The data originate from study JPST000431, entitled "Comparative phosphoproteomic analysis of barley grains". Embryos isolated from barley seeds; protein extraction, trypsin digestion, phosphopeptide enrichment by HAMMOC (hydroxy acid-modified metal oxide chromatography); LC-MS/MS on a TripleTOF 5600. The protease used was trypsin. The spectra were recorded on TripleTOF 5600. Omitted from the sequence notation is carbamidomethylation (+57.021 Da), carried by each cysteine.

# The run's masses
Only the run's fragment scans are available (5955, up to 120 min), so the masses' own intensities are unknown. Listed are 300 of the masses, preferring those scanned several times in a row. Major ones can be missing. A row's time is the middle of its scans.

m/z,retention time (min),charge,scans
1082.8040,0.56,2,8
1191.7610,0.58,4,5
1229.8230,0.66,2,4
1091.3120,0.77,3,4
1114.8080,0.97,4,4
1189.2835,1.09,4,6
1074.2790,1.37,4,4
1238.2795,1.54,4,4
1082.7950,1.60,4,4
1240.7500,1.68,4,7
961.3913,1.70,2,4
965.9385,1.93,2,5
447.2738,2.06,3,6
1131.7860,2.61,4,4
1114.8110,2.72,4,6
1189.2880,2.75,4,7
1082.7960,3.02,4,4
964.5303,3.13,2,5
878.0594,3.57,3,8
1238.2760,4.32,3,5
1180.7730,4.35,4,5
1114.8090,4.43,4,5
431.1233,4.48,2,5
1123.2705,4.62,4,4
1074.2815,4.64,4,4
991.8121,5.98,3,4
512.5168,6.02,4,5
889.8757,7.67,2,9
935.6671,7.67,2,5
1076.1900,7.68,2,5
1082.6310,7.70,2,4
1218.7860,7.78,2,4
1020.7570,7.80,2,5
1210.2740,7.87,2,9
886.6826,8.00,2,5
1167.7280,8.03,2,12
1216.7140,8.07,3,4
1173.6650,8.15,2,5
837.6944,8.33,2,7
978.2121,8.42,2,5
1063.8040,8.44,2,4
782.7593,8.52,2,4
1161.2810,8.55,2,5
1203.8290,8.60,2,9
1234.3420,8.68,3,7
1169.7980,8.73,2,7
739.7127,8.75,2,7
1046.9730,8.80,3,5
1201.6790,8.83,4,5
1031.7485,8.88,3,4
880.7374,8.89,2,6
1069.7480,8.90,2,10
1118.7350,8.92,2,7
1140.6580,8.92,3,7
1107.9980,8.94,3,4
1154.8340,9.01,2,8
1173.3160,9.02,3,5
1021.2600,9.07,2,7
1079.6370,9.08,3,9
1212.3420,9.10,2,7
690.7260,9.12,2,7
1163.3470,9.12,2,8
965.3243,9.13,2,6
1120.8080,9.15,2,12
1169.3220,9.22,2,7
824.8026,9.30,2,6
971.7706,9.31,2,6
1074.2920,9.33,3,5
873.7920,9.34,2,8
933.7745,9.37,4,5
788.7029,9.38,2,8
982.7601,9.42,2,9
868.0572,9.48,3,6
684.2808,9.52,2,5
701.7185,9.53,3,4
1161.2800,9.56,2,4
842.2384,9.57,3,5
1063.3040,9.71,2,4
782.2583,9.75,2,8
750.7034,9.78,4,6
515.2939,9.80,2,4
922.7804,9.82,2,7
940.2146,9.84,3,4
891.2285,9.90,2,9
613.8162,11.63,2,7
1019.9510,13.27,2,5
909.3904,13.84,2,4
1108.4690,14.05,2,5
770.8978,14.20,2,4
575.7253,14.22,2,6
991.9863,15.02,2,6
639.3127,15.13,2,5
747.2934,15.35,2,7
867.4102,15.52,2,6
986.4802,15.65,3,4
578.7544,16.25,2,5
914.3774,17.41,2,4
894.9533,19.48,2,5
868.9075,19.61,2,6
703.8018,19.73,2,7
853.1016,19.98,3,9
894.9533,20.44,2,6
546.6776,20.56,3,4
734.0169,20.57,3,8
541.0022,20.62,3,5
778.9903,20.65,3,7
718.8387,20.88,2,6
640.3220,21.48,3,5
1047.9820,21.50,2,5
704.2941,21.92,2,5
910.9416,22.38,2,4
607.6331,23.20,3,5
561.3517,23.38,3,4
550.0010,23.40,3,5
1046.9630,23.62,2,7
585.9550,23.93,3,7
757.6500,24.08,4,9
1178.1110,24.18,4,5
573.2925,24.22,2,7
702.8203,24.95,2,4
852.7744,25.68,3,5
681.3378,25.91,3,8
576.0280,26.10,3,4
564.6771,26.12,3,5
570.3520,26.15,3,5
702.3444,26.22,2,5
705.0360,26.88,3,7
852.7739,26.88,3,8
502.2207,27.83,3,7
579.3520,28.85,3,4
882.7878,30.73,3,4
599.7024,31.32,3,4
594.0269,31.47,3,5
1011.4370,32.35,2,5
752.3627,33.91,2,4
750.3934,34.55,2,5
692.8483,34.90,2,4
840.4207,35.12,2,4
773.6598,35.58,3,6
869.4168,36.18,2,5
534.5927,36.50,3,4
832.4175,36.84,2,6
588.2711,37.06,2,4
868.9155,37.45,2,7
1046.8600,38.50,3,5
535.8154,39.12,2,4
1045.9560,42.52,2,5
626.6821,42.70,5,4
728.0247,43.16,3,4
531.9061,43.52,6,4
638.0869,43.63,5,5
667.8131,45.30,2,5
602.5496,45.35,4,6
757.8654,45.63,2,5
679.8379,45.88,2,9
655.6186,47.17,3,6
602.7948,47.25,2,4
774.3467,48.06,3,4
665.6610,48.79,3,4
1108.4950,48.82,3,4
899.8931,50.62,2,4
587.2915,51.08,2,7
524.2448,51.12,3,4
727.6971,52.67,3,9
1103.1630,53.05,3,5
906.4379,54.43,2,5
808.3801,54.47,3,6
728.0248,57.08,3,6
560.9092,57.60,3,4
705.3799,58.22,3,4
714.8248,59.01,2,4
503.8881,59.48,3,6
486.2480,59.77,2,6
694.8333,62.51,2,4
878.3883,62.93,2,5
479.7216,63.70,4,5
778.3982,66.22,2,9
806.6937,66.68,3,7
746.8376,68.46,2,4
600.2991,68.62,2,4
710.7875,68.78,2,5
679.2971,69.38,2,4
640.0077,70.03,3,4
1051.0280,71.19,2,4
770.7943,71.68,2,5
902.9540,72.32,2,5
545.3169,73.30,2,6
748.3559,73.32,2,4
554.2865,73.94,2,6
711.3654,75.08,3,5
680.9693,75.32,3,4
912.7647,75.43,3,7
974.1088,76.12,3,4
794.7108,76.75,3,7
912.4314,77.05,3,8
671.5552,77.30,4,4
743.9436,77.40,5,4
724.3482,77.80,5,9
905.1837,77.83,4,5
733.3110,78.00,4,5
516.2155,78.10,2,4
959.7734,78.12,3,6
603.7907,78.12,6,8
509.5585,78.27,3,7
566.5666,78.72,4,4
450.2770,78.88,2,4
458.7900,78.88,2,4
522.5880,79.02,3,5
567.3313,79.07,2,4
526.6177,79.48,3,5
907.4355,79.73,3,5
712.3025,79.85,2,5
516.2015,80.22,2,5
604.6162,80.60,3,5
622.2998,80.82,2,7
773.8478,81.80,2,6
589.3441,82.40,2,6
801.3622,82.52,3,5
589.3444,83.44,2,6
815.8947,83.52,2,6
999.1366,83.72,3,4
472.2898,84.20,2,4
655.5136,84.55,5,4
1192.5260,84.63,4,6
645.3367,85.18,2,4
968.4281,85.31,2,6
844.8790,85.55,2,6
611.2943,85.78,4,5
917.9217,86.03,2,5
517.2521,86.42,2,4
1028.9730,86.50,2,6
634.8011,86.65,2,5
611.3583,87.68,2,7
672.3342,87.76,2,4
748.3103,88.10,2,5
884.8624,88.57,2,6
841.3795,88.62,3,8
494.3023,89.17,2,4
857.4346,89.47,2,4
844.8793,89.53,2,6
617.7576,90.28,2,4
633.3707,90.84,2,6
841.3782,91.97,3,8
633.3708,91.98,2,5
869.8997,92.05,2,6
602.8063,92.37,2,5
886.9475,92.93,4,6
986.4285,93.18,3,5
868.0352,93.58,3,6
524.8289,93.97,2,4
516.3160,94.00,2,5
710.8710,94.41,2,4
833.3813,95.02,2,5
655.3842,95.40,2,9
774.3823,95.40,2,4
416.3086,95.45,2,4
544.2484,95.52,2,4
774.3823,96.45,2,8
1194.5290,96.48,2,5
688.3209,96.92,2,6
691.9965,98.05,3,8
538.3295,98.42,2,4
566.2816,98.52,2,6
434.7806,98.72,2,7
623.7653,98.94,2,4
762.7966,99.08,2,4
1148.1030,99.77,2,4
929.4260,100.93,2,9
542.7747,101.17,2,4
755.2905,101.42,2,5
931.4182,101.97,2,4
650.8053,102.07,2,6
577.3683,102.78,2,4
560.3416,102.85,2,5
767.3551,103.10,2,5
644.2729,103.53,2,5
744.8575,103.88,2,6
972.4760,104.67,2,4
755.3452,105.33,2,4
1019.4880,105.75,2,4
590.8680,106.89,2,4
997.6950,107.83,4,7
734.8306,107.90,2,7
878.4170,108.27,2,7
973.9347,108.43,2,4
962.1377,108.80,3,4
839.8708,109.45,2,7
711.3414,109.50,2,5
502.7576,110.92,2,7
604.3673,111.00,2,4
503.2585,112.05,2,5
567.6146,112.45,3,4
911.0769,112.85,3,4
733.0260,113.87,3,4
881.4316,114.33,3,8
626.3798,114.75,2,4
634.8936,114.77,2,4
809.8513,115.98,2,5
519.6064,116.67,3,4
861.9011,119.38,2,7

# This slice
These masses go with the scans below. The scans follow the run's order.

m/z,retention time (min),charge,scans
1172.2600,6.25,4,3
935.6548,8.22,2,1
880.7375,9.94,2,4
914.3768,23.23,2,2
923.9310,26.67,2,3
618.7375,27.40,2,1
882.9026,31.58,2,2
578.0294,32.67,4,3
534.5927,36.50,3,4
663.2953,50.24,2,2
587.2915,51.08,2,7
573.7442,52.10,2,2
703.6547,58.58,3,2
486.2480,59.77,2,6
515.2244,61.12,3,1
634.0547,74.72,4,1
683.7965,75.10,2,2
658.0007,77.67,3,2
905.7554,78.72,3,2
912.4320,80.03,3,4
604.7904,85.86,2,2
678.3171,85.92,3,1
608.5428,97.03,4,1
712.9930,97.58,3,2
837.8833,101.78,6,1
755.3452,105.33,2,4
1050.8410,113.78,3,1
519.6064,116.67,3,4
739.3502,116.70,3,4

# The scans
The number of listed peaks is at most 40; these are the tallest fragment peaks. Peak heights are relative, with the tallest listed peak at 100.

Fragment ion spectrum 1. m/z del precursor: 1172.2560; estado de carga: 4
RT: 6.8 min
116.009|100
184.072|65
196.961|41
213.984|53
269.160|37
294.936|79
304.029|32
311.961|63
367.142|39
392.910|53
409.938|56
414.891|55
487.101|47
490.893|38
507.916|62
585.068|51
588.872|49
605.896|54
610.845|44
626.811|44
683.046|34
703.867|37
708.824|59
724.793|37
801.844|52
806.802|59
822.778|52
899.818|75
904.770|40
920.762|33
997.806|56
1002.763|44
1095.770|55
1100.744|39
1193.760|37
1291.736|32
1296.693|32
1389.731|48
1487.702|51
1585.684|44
Labelled peaks: -
First choice: unidentified

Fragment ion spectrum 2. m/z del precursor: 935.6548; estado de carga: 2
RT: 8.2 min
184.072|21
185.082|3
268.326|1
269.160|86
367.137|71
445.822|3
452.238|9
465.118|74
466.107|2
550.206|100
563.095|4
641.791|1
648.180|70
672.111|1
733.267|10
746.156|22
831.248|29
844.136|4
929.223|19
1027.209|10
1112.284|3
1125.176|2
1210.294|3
Labelled peaks: -
First choice: no confident match

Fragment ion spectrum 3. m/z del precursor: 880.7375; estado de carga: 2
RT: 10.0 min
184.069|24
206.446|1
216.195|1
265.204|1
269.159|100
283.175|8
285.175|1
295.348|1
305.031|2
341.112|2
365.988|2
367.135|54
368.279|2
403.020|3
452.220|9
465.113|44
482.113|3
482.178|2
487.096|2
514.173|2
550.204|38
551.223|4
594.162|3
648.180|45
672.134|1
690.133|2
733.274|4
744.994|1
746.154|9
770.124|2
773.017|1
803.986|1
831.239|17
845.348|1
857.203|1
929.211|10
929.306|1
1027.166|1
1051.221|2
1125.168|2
Labelled peaks: -
First choice: none found

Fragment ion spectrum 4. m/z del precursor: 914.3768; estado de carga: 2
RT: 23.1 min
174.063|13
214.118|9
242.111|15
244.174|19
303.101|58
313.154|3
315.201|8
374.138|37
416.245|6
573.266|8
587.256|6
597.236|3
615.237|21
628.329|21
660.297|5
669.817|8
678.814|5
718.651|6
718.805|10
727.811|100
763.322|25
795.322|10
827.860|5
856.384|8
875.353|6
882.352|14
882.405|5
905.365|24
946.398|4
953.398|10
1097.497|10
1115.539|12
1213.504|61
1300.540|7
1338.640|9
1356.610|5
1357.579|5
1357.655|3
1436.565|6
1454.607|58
Labelled peaks: 315.201 y3; 416.245 y4; 628.329 y6; 795.322 y7; 882.352 y8; 953.398 y9; 1213.504 y11; 1300.540 y12; 1357.579 y13; 1454.607 y14; 727.811 y14++; 763.322 y15++; 827.860 y16++; 303.101 b2; 374.138 b3; 615.237 b6; 875.353 b8; 946.398 b9; 1115.539 y11-H3PO4; 678.814 y14-H3PO4++; 718.805 y14-H2O++; 597.236 b6-H2O; 905.365 precursor-H2O++; 242.111 internal PGS; 573.266 internal PGSPYA
First choice: (ac)-MEAPGSPYASS(ph)PDTAPK [very likely]

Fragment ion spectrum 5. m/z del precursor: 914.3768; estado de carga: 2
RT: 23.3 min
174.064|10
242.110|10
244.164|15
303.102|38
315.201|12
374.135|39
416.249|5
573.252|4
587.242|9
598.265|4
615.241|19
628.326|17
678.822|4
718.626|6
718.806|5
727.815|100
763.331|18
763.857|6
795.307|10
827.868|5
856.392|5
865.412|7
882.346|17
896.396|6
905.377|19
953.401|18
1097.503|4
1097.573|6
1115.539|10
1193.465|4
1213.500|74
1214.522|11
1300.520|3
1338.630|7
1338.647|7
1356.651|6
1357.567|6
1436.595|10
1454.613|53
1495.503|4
Same precursor as scan 4 and at about the same time. Recurring here: scan 4's y6, y8, y9, y11, y13, y14, y14++ and y15++.
Labelled peaks: 244.164 y2; 315.201 y3; 416.249 y4; 628.326 y6; 882.346 y8; 953.401 y9; 1213.500 y11; 1357.567 y13; 1454.613 y14; 727.815 y14++; 763.331 y15++; 303.102 b2; 374.135 b3; 615.241 b6; 1115.539 y11-H3PO4; 598.265 y11-H2O++; 1356.651 y14-H3PO4; 1436.595 y14-H2O; 678.822 y14-H3PO4++; 718.806 y14-H2O++; 905.377 precursor-H2O++
First choice: (ac)-MEAPGSPYASS(ph)PDTAPK [likely]; else (ac)-MEAPGSPYAS(ph)SPDTAPK [long shot]

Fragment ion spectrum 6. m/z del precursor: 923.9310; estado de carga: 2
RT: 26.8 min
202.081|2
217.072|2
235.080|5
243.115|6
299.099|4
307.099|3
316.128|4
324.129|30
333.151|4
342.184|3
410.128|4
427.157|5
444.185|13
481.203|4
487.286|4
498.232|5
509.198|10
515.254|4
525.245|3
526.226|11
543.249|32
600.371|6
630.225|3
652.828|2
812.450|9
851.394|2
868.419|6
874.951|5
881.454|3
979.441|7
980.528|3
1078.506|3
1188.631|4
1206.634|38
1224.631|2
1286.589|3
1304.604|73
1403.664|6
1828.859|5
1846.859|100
Labelled peaks: 487.286 y5; 600.371 y6; 812.450 y8; 979.441 y9; 1078.506 y10; 1304.604 y12; 1403.664 y13; 202.081 b2; 316.128 b3; 444.185 b4; 543.249 b5; 868.419 b8; 980.528 y10-H3PO4; 1206.634 y12-H3PO4; 1286.589 y12-H2O; 299.099 b3-NH3; 427.157 b4-NH3; 525.245 b5-H2O; 526.226 b5-NH3; 851.394 b8-NH3; 515.254 a5; 874.951 precursor-H3PO4++; 1846.859 precursor
First choice: SNNQVPEVS(ph)PDLGSPVK [near certain]

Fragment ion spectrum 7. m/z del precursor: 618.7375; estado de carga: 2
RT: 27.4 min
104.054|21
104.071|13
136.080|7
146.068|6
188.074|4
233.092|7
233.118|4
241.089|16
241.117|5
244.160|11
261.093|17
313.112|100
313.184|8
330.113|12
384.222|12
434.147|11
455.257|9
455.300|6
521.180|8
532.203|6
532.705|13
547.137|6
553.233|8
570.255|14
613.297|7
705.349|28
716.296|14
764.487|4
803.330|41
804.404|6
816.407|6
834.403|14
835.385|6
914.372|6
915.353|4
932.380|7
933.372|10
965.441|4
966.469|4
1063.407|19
Labelled peaks: 244.160 y2; 553.233 y5; 716.296 y6; 803.330 y7; 932.380 y8; 1063.407 y9; 532.203 y9++; 434.147 b3; 521.180 b4; 313.184 y3-H3PO4; 384.222 y4-H3PO4; 455.257 y5-H3PO4; 705.349 y7-H3PO4; 834.403 y8-H3PO4; 914.372 y8-H2O; 915.353 y8-NH3; 965.441 y9-H3PO4; 104.054 imm(M)
First choice: (ac)-MMESYAAS(ph)PK [near certain]

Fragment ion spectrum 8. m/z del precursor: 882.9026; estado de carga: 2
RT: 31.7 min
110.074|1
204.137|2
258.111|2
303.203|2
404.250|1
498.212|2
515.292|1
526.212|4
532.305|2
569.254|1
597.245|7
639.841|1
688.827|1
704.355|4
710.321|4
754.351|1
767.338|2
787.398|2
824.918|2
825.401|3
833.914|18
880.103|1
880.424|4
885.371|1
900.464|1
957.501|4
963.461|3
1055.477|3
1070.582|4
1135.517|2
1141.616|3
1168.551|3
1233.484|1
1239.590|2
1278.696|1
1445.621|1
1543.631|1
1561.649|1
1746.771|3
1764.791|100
Labelled peaks: 204.137 y2; 303.203 y3; 404.250 y4; 532.305 y5; 704.355 y7; 885.371 y8; 1055.477 y10; 1168.551 y11; 1239.590 y12; 688.827 y13++; 754.351 y14++; 825.401 y16++; 258.111 b3; 526.212 b5; 597.245 b6; 710.321 b7; 767.338 b8; 880.424 b9; 1233.484 b12; 1561.649 b15; 515.292 y5-NH3; 787.398 y8-H3PO4; 900.464 y9-H3PO4; 957.501 y10-H3PO4; 1070.582 y11-H3PO4; 1141.616 y12-H3PO4; 1278.696 y13-H3PO4; 639.841 y13-H3PO4++; 963.461 b10-H3PO4; 1135.517 b12-H3PO4; 1543.631 b15-H2O; 498.212 a5; 833.914 precursor-H3PO4++; 1764.791 precursor; 110.074 imm(H)
First choice: DAAMHALGLT(ph)GDQTVGK [near certain]

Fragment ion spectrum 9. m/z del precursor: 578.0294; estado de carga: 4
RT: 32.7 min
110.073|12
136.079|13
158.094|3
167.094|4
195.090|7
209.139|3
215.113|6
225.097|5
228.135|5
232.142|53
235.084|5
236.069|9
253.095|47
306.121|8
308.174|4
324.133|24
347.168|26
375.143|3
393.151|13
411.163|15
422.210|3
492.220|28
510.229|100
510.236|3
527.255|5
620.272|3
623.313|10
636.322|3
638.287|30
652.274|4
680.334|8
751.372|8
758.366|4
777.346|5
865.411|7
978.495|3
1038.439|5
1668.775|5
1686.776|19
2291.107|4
Labelled peaks: 232.142 y2; 347.168 y3; 623.313 y5; 680.334 y6; 1038.439 y9; 253.095 b2; 324.133 b3; 411.163 b4; 510.229 b5; 638.287 b6; 751.372 b7; 865.411 b8; 978.495 b9; 636.322 b12++; 758.366 b14++; 1686.776 b16; 158.094 y1-NH3; 215.113 y2-NH3; 777.346 y7-NH3; 235.084 b2-H2O; 306.121 b3-H2O; 393.151 b4-H2O; 492.220 b5-H2O; 620.272 b6-H2O; 1668.775 b16-H2O; 225.097 a2; 228.135 internal VQ; 110.073 imm(H)
First choice: DHASVQINIGHVDENGLYDGR [near certain]

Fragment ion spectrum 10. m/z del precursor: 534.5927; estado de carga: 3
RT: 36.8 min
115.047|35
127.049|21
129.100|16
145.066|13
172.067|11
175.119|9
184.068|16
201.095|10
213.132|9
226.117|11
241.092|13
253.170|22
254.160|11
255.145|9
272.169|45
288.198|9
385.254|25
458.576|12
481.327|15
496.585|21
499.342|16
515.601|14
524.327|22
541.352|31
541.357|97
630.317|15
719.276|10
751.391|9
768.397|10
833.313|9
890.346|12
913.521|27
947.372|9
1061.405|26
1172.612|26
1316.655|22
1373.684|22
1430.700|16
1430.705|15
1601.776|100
Labelled peaks: -
First choice: none found

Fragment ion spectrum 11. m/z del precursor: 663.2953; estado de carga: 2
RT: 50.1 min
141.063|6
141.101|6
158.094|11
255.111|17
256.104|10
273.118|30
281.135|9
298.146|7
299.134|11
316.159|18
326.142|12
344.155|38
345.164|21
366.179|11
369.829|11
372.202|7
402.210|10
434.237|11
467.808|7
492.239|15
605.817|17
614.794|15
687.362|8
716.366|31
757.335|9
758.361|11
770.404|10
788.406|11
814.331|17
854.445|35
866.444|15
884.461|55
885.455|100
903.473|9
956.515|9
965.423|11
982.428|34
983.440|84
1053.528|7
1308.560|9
Labelled peaks: 814.331 y8; 982.428 y10; 273.118 b3; 344.155 b4; 158.094 y1-NH3; 402.210 y4-H3PO4; 716.366 y8-H3PO4; 884.461 y10-H3PO4; 141.063 b2-H2O; 255.111 b3-H2O; 326.142 b4-H2O; 316.159 a4
First choice: GTNAPAGGTVAS(ph)SR [toss-up]; else GTNAPAGGTVASS(ph)R [toss-up]

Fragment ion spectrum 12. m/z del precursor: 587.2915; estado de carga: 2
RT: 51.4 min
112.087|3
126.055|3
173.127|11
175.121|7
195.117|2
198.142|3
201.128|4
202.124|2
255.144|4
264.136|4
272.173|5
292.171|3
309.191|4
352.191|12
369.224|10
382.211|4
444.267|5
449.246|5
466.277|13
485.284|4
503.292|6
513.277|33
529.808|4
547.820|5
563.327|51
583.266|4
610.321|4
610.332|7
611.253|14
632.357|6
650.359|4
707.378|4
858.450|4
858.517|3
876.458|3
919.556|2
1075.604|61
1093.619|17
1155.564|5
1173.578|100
Labelled peaks: 175.121 y1; 272.173 y2; 369.224 y3; 466.277 y4; 563.327 y5; 611.253 b5; 255.144 y2-NH3; 352.191 y3-NH3; 449.246 y4-NH3; 632.357 y6-H3PO4; 513.277 b5-H3PO4; 610.332 b6-H3PO4; 707.378 b7-H3PO4; 173.127 a2; 1173.578 precursor; 112.087 imm(R-NH3)
First choice: SISRS(ph)PPPPR [toss-up]; else SIS(ph)RSPPPPR [long shot]; else S(ph)ISRSPPPPR [long shot]

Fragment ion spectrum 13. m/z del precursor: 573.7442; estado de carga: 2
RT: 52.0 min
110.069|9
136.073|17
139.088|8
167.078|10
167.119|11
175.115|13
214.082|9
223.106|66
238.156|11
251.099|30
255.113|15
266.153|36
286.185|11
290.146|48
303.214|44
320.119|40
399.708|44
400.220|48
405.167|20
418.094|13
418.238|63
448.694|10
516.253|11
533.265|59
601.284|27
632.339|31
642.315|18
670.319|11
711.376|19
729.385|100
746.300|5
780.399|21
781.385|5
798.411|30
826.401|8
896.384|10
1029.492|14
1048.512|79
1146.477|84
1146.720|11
Labelled peaks: 303.214 y2; 418.238 y3; 533.265 y4; 632.339 y5; 729.385 y6; 896.384 y7; 448.694 y7++; 251.099 b2; 418.094 b3; 286.185 y2-NH3; 711.376 y6-H2O; 798.411 y7-H3PO4; 399.708 y7-H3PO4++; 320.119 b3-H3PO4; 746.300 b7-H3PO4; 223.106 a2; 1146.477 precursor; 136.073 imm(Y)
First choice: SYS(ph)PVDDRK [near certain]

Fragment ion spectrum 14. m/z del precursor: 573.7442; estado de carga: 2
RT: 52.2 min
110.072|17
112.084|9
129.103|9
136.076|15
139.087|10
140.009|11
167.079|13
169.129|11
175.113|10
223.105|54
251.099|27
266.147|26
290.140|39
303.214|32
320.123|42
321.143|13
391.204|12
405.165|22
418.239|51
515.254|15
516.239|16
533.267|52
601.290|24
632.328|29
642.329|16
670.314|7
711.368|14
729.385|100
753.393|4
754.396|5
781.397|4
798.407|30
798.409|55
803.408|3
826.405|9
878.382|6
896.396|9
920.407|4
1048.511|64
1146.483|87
Same precursor as scan 13 and at about the same time. The peaks in common include that scan's b2, y2, y3, y4, y5, y6 and y7.
Labelled peaks: 303.214 y2; 418.239 y3; 533.267 y4; 632.328 y5; 729.385 y6; 896.396 y7; 251.099 b2; 129.103 y1-H2O; 515.254 y4-H2O; 711.368 y6-H2O; 798.409 y7-H3PO4; 878.382 y7-H2O; 320.123 b3-H3PO4; 516.239 b5-H3PO4; 223.105 a2; 1146.483 precursor; 136.076 imm(Y)
First choice: SYS(ph)PVDDRK [near certain]

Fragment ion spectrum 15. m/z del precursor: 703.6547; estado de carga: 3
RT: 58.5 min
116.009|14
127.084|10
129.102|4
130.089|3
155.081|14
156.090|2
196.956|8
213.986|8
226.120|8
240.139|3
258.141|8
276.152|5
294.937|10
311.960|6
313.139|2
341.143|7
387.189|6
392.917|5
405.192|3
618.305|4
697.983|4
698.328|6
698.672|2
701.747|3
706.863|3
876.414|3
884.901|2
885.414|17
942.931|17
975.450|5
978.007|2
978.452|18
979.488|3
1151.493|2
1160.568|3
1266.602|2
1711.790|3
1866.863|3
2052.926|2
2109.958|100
Labelled peaks: 276.152 y2; 405.192 y3; 618.305 y5; 975.450 y8; 1160.568 y10; 1711.790 y16; 884.901 y17++; 155.081 b2; 226.120 b3; 341.143 b4; 129.102 y1-H2O; 258.141 y2-H2O; 387.189 y3-H2O; 127.084 a2; 697.983 precursor-NH3+++
First choice: GPADGGNEGGHGKEEVNVEEK [very likely]

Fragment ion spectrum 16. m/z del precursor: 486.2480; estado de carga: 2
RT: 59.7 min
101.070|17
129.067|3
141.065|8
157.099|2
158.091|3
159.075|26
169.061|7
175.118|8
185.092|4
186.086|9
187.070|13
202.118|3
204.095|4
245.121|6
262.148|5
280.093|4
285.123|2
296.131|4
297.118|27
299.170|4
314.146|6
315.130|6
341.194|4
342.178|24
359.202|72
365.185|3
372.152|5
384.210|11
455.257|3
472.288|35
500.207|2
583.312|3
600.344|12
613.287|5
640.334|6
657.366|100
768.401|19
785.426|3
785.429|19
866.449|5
Labelled peaks: 175.118 y1; 262.148 y2; 359.202 y3; 472.288 y4; 600.344 y5; 657.366 y6; 785.426 y7; 187.070 b2; 315.130 b3; 372.152 b4; 500.207 b5; 613.287 b6; 158.091 y1-NH3; 245.121 y2-NH3; 341.194 y3-H2O; 342.178 y3-NH3; 455.257 y4-NH3; 583.312 y5-NH3; 640.334 y6-NH3; 768.401 y7-NH3; 384.210 y7-H2O++; 169.061 b2-H2O; 297.118 b3-H2O; 159.075 a2; 185.092 internal PS; 186.086 internal QG; 299.170 internal GQL; 314.146 internal QGQ; 101.070 imm(Q)
First choice: DAQGQLPSR [near certain]

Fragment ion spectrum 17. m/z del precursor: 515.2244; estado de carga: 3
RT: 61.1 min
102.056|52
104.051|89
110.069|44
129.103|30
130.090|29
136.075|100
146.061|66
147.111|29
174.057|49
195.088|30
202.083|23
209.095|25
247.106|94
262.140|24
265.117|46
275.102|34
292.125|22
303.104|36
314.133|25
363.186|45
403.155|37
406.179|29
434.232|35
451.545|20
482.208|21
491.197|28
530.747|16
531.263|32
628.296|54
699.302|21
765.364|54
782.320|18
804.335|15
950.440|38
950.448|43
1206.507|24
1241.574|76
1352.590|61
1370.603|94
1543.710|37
Labelled peaks: 147.111 y1; 262.140 y2; 363.186 y3; 434.232 y4; 628.296 y6; 765.364 y7; 950.448 y9; 1241.574 y11; 1370.603 y12; 174.057 b1; 303.104 b2; 129.103 y1-H2O; 530.747 y10-H2O++; 1352.590 y12-H2O; 146.061 a1; 275.102 a2; 195.088 internal HG; 102.056 imm(E); 104.051 imm(M); 110.069 imm(H); 136.075 imm(Y)
First choice: (ac)-MEYQGQHGHATDK [near certain]

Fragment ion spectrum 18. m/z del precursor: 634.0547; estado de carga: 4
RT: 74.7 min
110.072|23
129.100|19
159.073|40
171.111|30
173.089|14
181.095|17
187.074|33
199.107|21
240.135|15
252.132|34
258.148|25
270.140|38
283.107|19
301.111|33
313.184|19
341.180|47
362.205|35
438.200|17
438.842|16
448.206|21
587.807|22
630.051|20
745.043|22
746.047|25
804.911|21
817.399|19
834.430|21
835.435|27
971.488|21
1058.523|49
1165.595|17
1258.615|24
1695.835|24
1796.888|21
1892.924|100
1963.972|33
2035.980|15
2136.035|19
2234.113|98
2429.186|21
Labelled peaks: 362.205 y3; 834.430 y8; 971.488 y9; 1058.523 y10; 1892.924 y18; 1963.972 y19; 2136.035 y21; 745.043 y22+++; 187.074 b2; 301.111 b3; 258.148 y2-NH3; 173.089 y3-NH3++; 817.399 y8-NH3; 283.107 b3-H2O; 171.111 internal PT-CO; 199.107 internal PT; 240.135 internal AAP; 341.180 internal PTAA; 110.072 imm(H)
First choice: DANPTAAPTSGNQHLSHGSSQLSQK [very likely]

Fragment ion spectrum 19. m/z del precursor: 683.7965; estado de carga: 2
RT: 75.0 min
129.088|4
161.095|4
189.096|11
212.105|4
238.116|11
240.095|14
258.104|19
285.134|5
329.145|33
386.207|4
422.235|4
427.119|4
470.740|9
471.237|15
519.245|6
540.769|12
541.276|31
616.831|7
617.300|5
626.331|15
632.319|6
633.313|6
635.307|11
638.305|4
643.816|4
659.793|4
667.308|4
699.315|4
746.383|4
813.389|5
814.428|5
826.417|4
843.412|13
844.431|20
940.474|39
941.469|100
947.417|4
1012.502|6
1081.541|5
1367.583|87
Labelled peaks: 519.245 y4; 632.319 y5; 746.383 y6; 843.412 y7; 940.474 y8; 470.740 y8++; 427.119 b4; 386.207 y3-H2O; 540.769 y10-H3PO4++; 258.104 b3-H3PO4; 329.145 b4-H3PO4; 161.095 a2
First choice: TSS(ph)APPNLDEQK [likely]; else TS(ph)SAPPNLDEQK [long shot]; else T(ph)SSAPPNLDEQK [long shot]

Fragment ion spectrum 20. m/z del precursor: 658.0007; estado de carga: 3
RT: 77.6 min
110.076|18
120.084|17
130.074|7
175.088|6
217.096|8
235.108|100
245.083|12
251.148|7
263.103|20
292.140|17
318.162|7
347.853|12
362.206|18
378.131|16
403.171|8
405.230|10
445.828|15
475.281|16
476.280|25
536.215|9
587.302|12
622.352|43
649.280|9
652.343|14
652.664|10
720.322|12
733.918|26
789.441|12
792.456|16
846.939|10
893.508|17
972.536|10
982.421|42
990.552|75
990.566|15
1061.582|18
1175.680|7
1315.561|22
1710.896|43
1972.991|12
Labelled peaks: 362.206 y4; 475.281 y5; 622.352 y6; 792.456 y8; 893.508 y9; 990.566 y10; 1061.582 y11; 263.103 b2; 378.131 b3; 982.421 b9; 972.536 y10-H2O; 846.939 y17-NH3++; 235.108 a2; 251.148 internal HL; 292.140 internal PGH; 120.084 imm(F)
First choice: DFDEPGHLAPTGLFLGGTK [near certain]

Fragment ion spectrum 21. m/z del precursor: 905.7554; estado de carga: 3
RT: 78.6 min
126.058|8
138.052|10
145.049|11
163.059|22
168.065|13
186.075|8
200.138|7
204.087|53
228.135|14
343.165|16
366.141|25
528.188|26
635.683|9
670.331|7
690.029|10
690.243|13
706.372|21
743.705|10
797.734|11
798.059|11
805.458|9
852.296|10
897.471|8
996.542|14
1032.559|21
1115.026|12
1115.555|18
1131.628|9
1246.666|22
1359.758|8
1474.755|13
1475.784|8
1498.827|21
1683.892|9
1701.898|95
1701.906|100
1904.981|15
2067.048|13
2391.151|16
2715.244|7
Labelled peaks: 228.135 b2; 343.165 b3; 897.471 b8; 996.542 b9; 200.138 a2; 168.065 oxonium HexNAc-2H2O; 186.075 oxonium HexNAc-H2O; 204.087 oxonium HexNAc; 366.141 oxonium HexHexNAc; 528.188 oxonium Hex2HexNAc; 743.705 Y4+++; 1498.827 Y0; 1701.898 Y1; 1904.981 Y2; 2067.048 Y3; 2391.151 Y5; 2715.244 precursor
First choice: NLDLDVNLVN(HexNAc2Hex5)ITR [very likely]

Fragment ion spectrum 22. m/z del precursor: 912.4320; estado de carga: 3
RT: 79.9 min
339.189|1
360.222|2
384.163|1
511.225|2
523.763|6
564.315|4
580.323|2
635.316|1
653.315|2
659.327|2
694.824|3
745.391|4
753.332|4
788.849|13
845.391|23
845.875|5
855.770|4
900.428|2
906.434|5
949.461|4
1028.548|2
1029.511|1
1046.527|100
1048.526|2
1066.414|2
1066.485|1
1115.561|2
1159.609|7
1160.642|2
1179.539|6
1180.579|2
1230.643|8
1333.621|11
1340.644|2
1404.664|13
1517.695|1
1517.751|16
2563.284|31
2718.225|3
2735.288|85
Labelled peaks: 788.849 y14++; 845.391 y15++; 1046.527 b8; 1159.609 b9; 580.323 b9++; 1028.548 b8-H2O; 1029.511 b8-NH3; 906.434 precursor-H2O+++
First choice: DYHTRIIFLTNQLSRFSSDSAS(ph)P [long shot]; else DYHTRIIFLT(ph)NQLSRFSSDSASP [long shot]; else DYHTRIIFLTNQLSRFSSDS(ph)ASP [long shot]; else DYHTRIIFLTNQLSRFS(ph)SDSASP [long shot]

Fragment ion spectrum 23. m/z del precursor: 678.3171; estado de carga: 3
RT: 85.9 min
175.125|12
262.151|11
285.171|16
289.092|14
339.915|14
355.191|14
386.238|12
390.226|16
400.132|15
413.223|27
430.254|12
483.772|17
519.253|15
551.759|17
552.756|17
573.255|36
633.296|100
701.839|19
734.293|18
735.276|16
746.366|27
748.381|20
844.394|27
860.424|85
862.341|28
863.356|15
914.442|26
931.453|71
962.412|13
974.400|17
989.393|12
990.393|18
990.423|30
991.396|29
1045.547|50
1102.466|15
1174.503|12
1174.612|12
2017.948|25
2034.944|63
Labelled peaks: 262.151 y2; 519.253 y4; 633.296 y5; 746.366 y6; 860.424 y7; 931.453 y8; 285.171 b2; 413.223 b3; 573.255 b4; 989.393 b7; 1102.466 b8; 914.442 y8-NH3
First choice: RQQCCQQLANINEQSR [near certain]

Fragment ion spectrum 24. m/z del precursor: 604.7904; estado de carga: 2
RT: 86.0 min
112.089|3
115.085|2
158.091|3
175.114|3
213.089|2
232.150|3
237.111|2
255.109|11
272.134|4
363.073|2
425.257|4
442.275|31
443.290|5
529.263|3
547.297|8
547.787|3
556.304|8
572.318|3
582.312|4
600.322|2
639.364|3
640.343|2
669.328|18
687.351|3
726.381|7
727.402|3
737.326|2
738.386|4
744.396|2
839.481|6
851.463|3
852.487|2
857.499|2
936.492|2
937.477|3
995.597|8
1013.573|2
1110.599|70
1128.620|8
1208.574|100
Labelled peaks: 442.275 y4; 737.326 y7; 272.134 b2; 529.263 b5; 158.091 y1-NH3; 425.257 y4-NH3; 639.364 y7-H3PO4; 726.381 y8-H3PO4; 839.481 y9-H3PO4; 255.109 b2-NH3; 669.328 b7-H3PO4; 936.492 b10-H3PO4; 1208.574 precursor
First choice: DRLSGAS(ph)PLGR [near certain]

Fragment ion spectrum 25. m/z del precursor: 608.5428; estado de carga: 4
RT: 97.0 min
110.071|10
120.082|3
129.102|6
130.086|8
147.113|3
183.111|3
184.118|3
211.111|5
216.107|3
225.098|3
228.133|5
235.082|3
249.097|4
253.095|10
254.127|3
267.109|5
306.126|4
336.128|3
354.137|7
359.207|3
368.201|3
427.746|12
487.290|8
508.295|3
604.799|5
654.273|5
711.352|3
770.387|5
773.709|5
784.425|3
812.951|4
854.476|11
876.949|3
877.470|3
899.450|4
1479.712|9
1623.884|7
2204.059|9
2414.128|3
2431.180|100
Labelled peaks: 147.113 y1; 487.290 y5; 854.476 y8; 427.746 y8++; 2204.059 y20; 228.133 b2; 129.102 y1-H2O; 130.086 y1-NH3; 1623.884 y16-H3PO4; 876.949 y17-H3PO4++; 211.111 b2-NH3; 1479.712 b14-H3PO4; 110.071 imm(H); 120.082 imm(F)
First choice: LNTDHEGPFGSRVS(ph)PNRPATAK [likely]; else LNTDHEGPFGS(ph)RVSPNRPATAK [long shot]

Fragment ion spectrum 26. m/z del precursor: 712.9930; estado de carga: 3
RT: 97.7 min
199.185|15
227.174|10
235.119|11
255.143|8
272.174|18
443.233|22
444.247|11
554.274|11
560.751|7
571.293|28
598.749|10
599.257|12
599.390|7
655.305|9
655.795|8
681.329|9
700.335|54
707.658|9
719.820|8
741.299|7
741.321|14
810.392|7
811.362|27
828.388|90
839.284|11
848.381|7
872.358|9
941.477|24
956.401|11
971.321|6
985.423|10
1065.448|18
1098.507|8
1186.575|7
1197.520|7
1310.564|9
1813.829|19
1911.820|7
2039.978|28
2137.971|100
Labelled peaks: 272.174 y2; 443.233 y4; 571.293 y5; 700.335 y6; 828.388 y7; 941.477 y8; 1186.575 y10; 227.174 b2; 1065.448 b9; 598.749 b10++; 255.143 y2-NH3; 554.274 y5-NH3; 810.392 y7-H2O; 811.362 y7-NH3; 1098.507 b10-H3PO4; 235.119 internal PH
First choice: ILPHAHS(ph)DNMIQEQGNPR [near certain]

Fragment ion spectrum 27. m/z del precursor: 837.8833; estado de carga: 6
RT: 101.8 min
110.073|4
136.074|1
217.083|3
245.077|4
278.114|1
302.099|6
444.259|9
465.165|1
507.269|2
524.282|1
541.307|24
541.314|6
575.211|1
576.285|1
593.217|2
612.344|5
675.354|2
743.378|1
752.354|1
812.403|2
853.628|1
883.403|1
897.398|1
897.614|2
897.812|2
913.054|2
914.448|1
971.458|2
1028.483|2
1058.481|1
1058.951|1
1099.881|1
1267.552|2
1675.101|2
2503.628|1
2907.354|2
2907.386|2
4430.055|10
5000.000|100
Labelled peaks: -
First choice: no peptide assigned

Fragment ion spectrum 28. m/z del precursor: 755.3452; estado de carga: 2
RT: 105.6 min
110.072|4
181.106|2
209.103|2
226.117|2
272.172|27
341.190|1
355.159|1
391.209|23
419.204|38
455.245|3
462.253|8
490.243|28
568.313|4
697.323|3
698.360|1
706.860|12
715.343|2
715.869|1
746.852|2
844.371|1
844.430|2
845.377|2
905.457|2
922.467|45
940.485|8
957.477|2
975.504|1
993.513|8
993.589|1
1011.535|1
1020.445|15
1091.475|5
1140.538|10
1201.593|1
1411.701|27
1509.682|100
Labelled peaks: 272.172 y2; 1020.445 y8; 1091.475 y9; 419.204 b4; 490.243 b5; 715.343 b7; 957.477 b9; 341.190 y3-H3PO4; 455.245 y4-H3PO4; 568.313 y5-H3PO4; 922.467 y8-H3PO4; 993.513 y9-H3PO4; 1201.593 y11-H3PO4; 1140.538 b11-H3PO4; 391.209 a4; 1509.682 precursor; 209.103 internal AH; 226.117 internal PQ; 355.159 internal PQE; 110.072 imm(H)
First choice: (pyro)-QVAHAPQELNS(ph)PR [near certain]

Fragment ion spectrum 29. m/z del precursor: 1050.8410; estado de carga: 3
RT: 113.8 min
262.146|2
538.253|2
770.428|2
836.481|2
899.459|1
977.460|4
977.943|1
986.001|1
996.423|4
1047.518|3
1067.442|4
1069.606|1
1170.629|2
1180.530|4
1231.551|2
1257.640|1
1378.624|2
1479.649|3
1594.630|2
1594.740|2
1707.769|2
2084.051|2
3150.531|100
Labelled peaks: 538.253 y4; 996.423 y8; 1067.442 y9; 1180.530 y10; 1479.649 y13; 1707.769 y15; 770.428 b7; 1170.629 b11; 1257.640 b12; 986.001 b18++; 2084.051 b19; 1231.551 y22-H2O++; 977.460 b18-NH3++
First choice: KKVEDAVEGTISWLDGNQLAEAEEFEDK [very likely]

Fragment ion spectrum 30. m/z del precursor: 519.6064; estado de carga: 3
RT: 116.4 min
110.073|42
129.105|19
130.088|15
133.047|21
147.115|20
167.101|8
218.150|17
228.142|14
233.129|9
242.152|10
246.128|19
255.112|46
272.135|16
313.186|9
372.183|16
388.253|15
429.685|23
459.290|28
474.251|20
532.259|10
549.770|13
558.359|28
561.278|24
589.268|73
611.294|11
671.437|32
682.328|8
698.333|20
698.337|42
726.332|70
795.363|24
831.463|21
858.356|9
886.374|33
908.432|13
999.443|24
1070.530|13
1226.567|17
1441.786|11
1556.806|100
Labelled peaks: 147.115 y1; 218.150 y2; 388.253 y4; 459.290 y5; 558.359 y6; 671.437 y7; 831.463 y8; 1441.786 y13; 272.135 b2; 532.259 b4; 589.268 b5; 726.332 b6; 886.374 b7; 999.443 b8; 549.770 b9++; 1226.567 b11; 130.088 y1-NH3; 255.112 b2-NH3; 561.278 a5; 698.337 a6; 1556.806 precursor; 313.186 internal AGLA; 110.073 imm(H)
First choice: DRPYGHCLVAGLAK [near certain]

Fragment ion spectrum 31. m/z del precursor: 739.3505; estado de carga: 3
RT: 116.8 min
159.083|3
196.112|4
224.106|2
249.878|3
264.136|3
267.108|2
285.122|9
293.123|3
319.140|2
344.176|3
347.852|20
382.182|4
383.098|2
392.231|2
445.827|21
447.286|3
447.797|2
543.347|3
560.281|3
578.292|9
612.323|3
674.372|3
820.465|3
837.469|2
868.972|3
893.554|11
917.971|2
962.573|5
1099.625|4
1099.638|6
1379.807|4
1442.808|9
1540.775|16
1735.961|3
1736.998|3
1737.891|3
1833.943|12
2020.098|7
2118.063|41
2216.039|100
Labelled peaks: 543.347 y5; 893.554 y8; 447.286 y8++; 1540.775 y13; 1833.943 y16; 383.098 b4; 962.573 y9-H3PO4; 1099.638 y10-H3PO4; 1442.808 y13-H3PO4; 1735.961 y16-H3PO4; 285.122 b4-H3PO4; 578.292 b7-H3PO4; 2216.039 precursor
First choice: ASGS(ph)PPVPVM(ox)HS(ph)PPRPVTVK [likely]; else AS(ph)GSPPVPVM(ox)HS(ph)PPRPVTVK [long shot]

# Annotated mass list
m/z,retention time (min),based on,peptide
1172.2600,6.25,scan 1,unlabelled
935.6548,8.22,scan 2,unlabelled
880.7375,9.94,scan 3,unlabelled
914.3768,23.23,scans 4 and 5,(ac)-MEAPGSPYASS(ph)PDTAPK
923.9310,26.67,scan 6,SNNQVPEVS(ph)PDLGSPVK
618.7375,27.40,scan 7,(ac)-MMESYAAS(ph)PK
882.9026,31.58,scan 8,DAAMHALGLT(ph)GDQTVGK
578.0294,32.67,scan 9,DHASVQINIGHVDENGLYDGR
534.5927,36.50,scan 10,unlabelled
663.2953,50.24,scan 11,GTNAPAGGTVAS(ph)SR (site uncertain)
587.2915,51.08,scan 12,SISRS(ph)PPPPR (site uncertain)
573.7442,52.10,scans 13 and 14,SYS(ph)PVDDRK
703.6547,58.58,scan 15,GPADGGNEGGHGKEEVNVEEK
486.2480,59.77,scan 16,DAQGQLPSR
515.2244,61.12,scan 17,(ac)-MEYQGQHGHATDK
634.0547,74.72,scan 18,DANPTAAPTSGNQHLSHGSSQLSQK
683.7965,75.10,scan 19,TSS(ph)APPNLDEQK (site uncertain)
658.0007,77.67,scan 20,DFDEPGHLAPTGLFLGGTK
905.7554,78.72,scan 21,NLDLDVNLVN(HexNAc2Hex5)ITR
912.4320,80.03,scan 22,DYHTRIIFLTNQLSRFSSDSAS(ph)P (only a guess)
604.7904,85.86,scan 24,DRLSGAS(ph)PLGR
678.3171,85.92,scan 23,RQQCCQQLANINEQSR
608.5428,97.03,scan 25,LNTDHEGPFGSRVS(ph)PNRPATAK (site uncertain)
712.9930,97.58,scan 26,ILPHAHS(ph)DNMIQEQGNPR
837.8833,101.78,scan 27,unlabelled
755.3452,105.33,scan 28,(pyro)-QVAHAPQELNS(ph)PR
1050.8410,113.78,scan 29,KKVEDAVEGTISWLDGNQLAEAEEFEDK
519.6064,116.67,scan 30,DRPYGHCLVAGLAK
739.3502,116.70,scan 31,ASGS(ph)PPVPVM(ox)HS(ph)PPRPVTVK (site uncertain)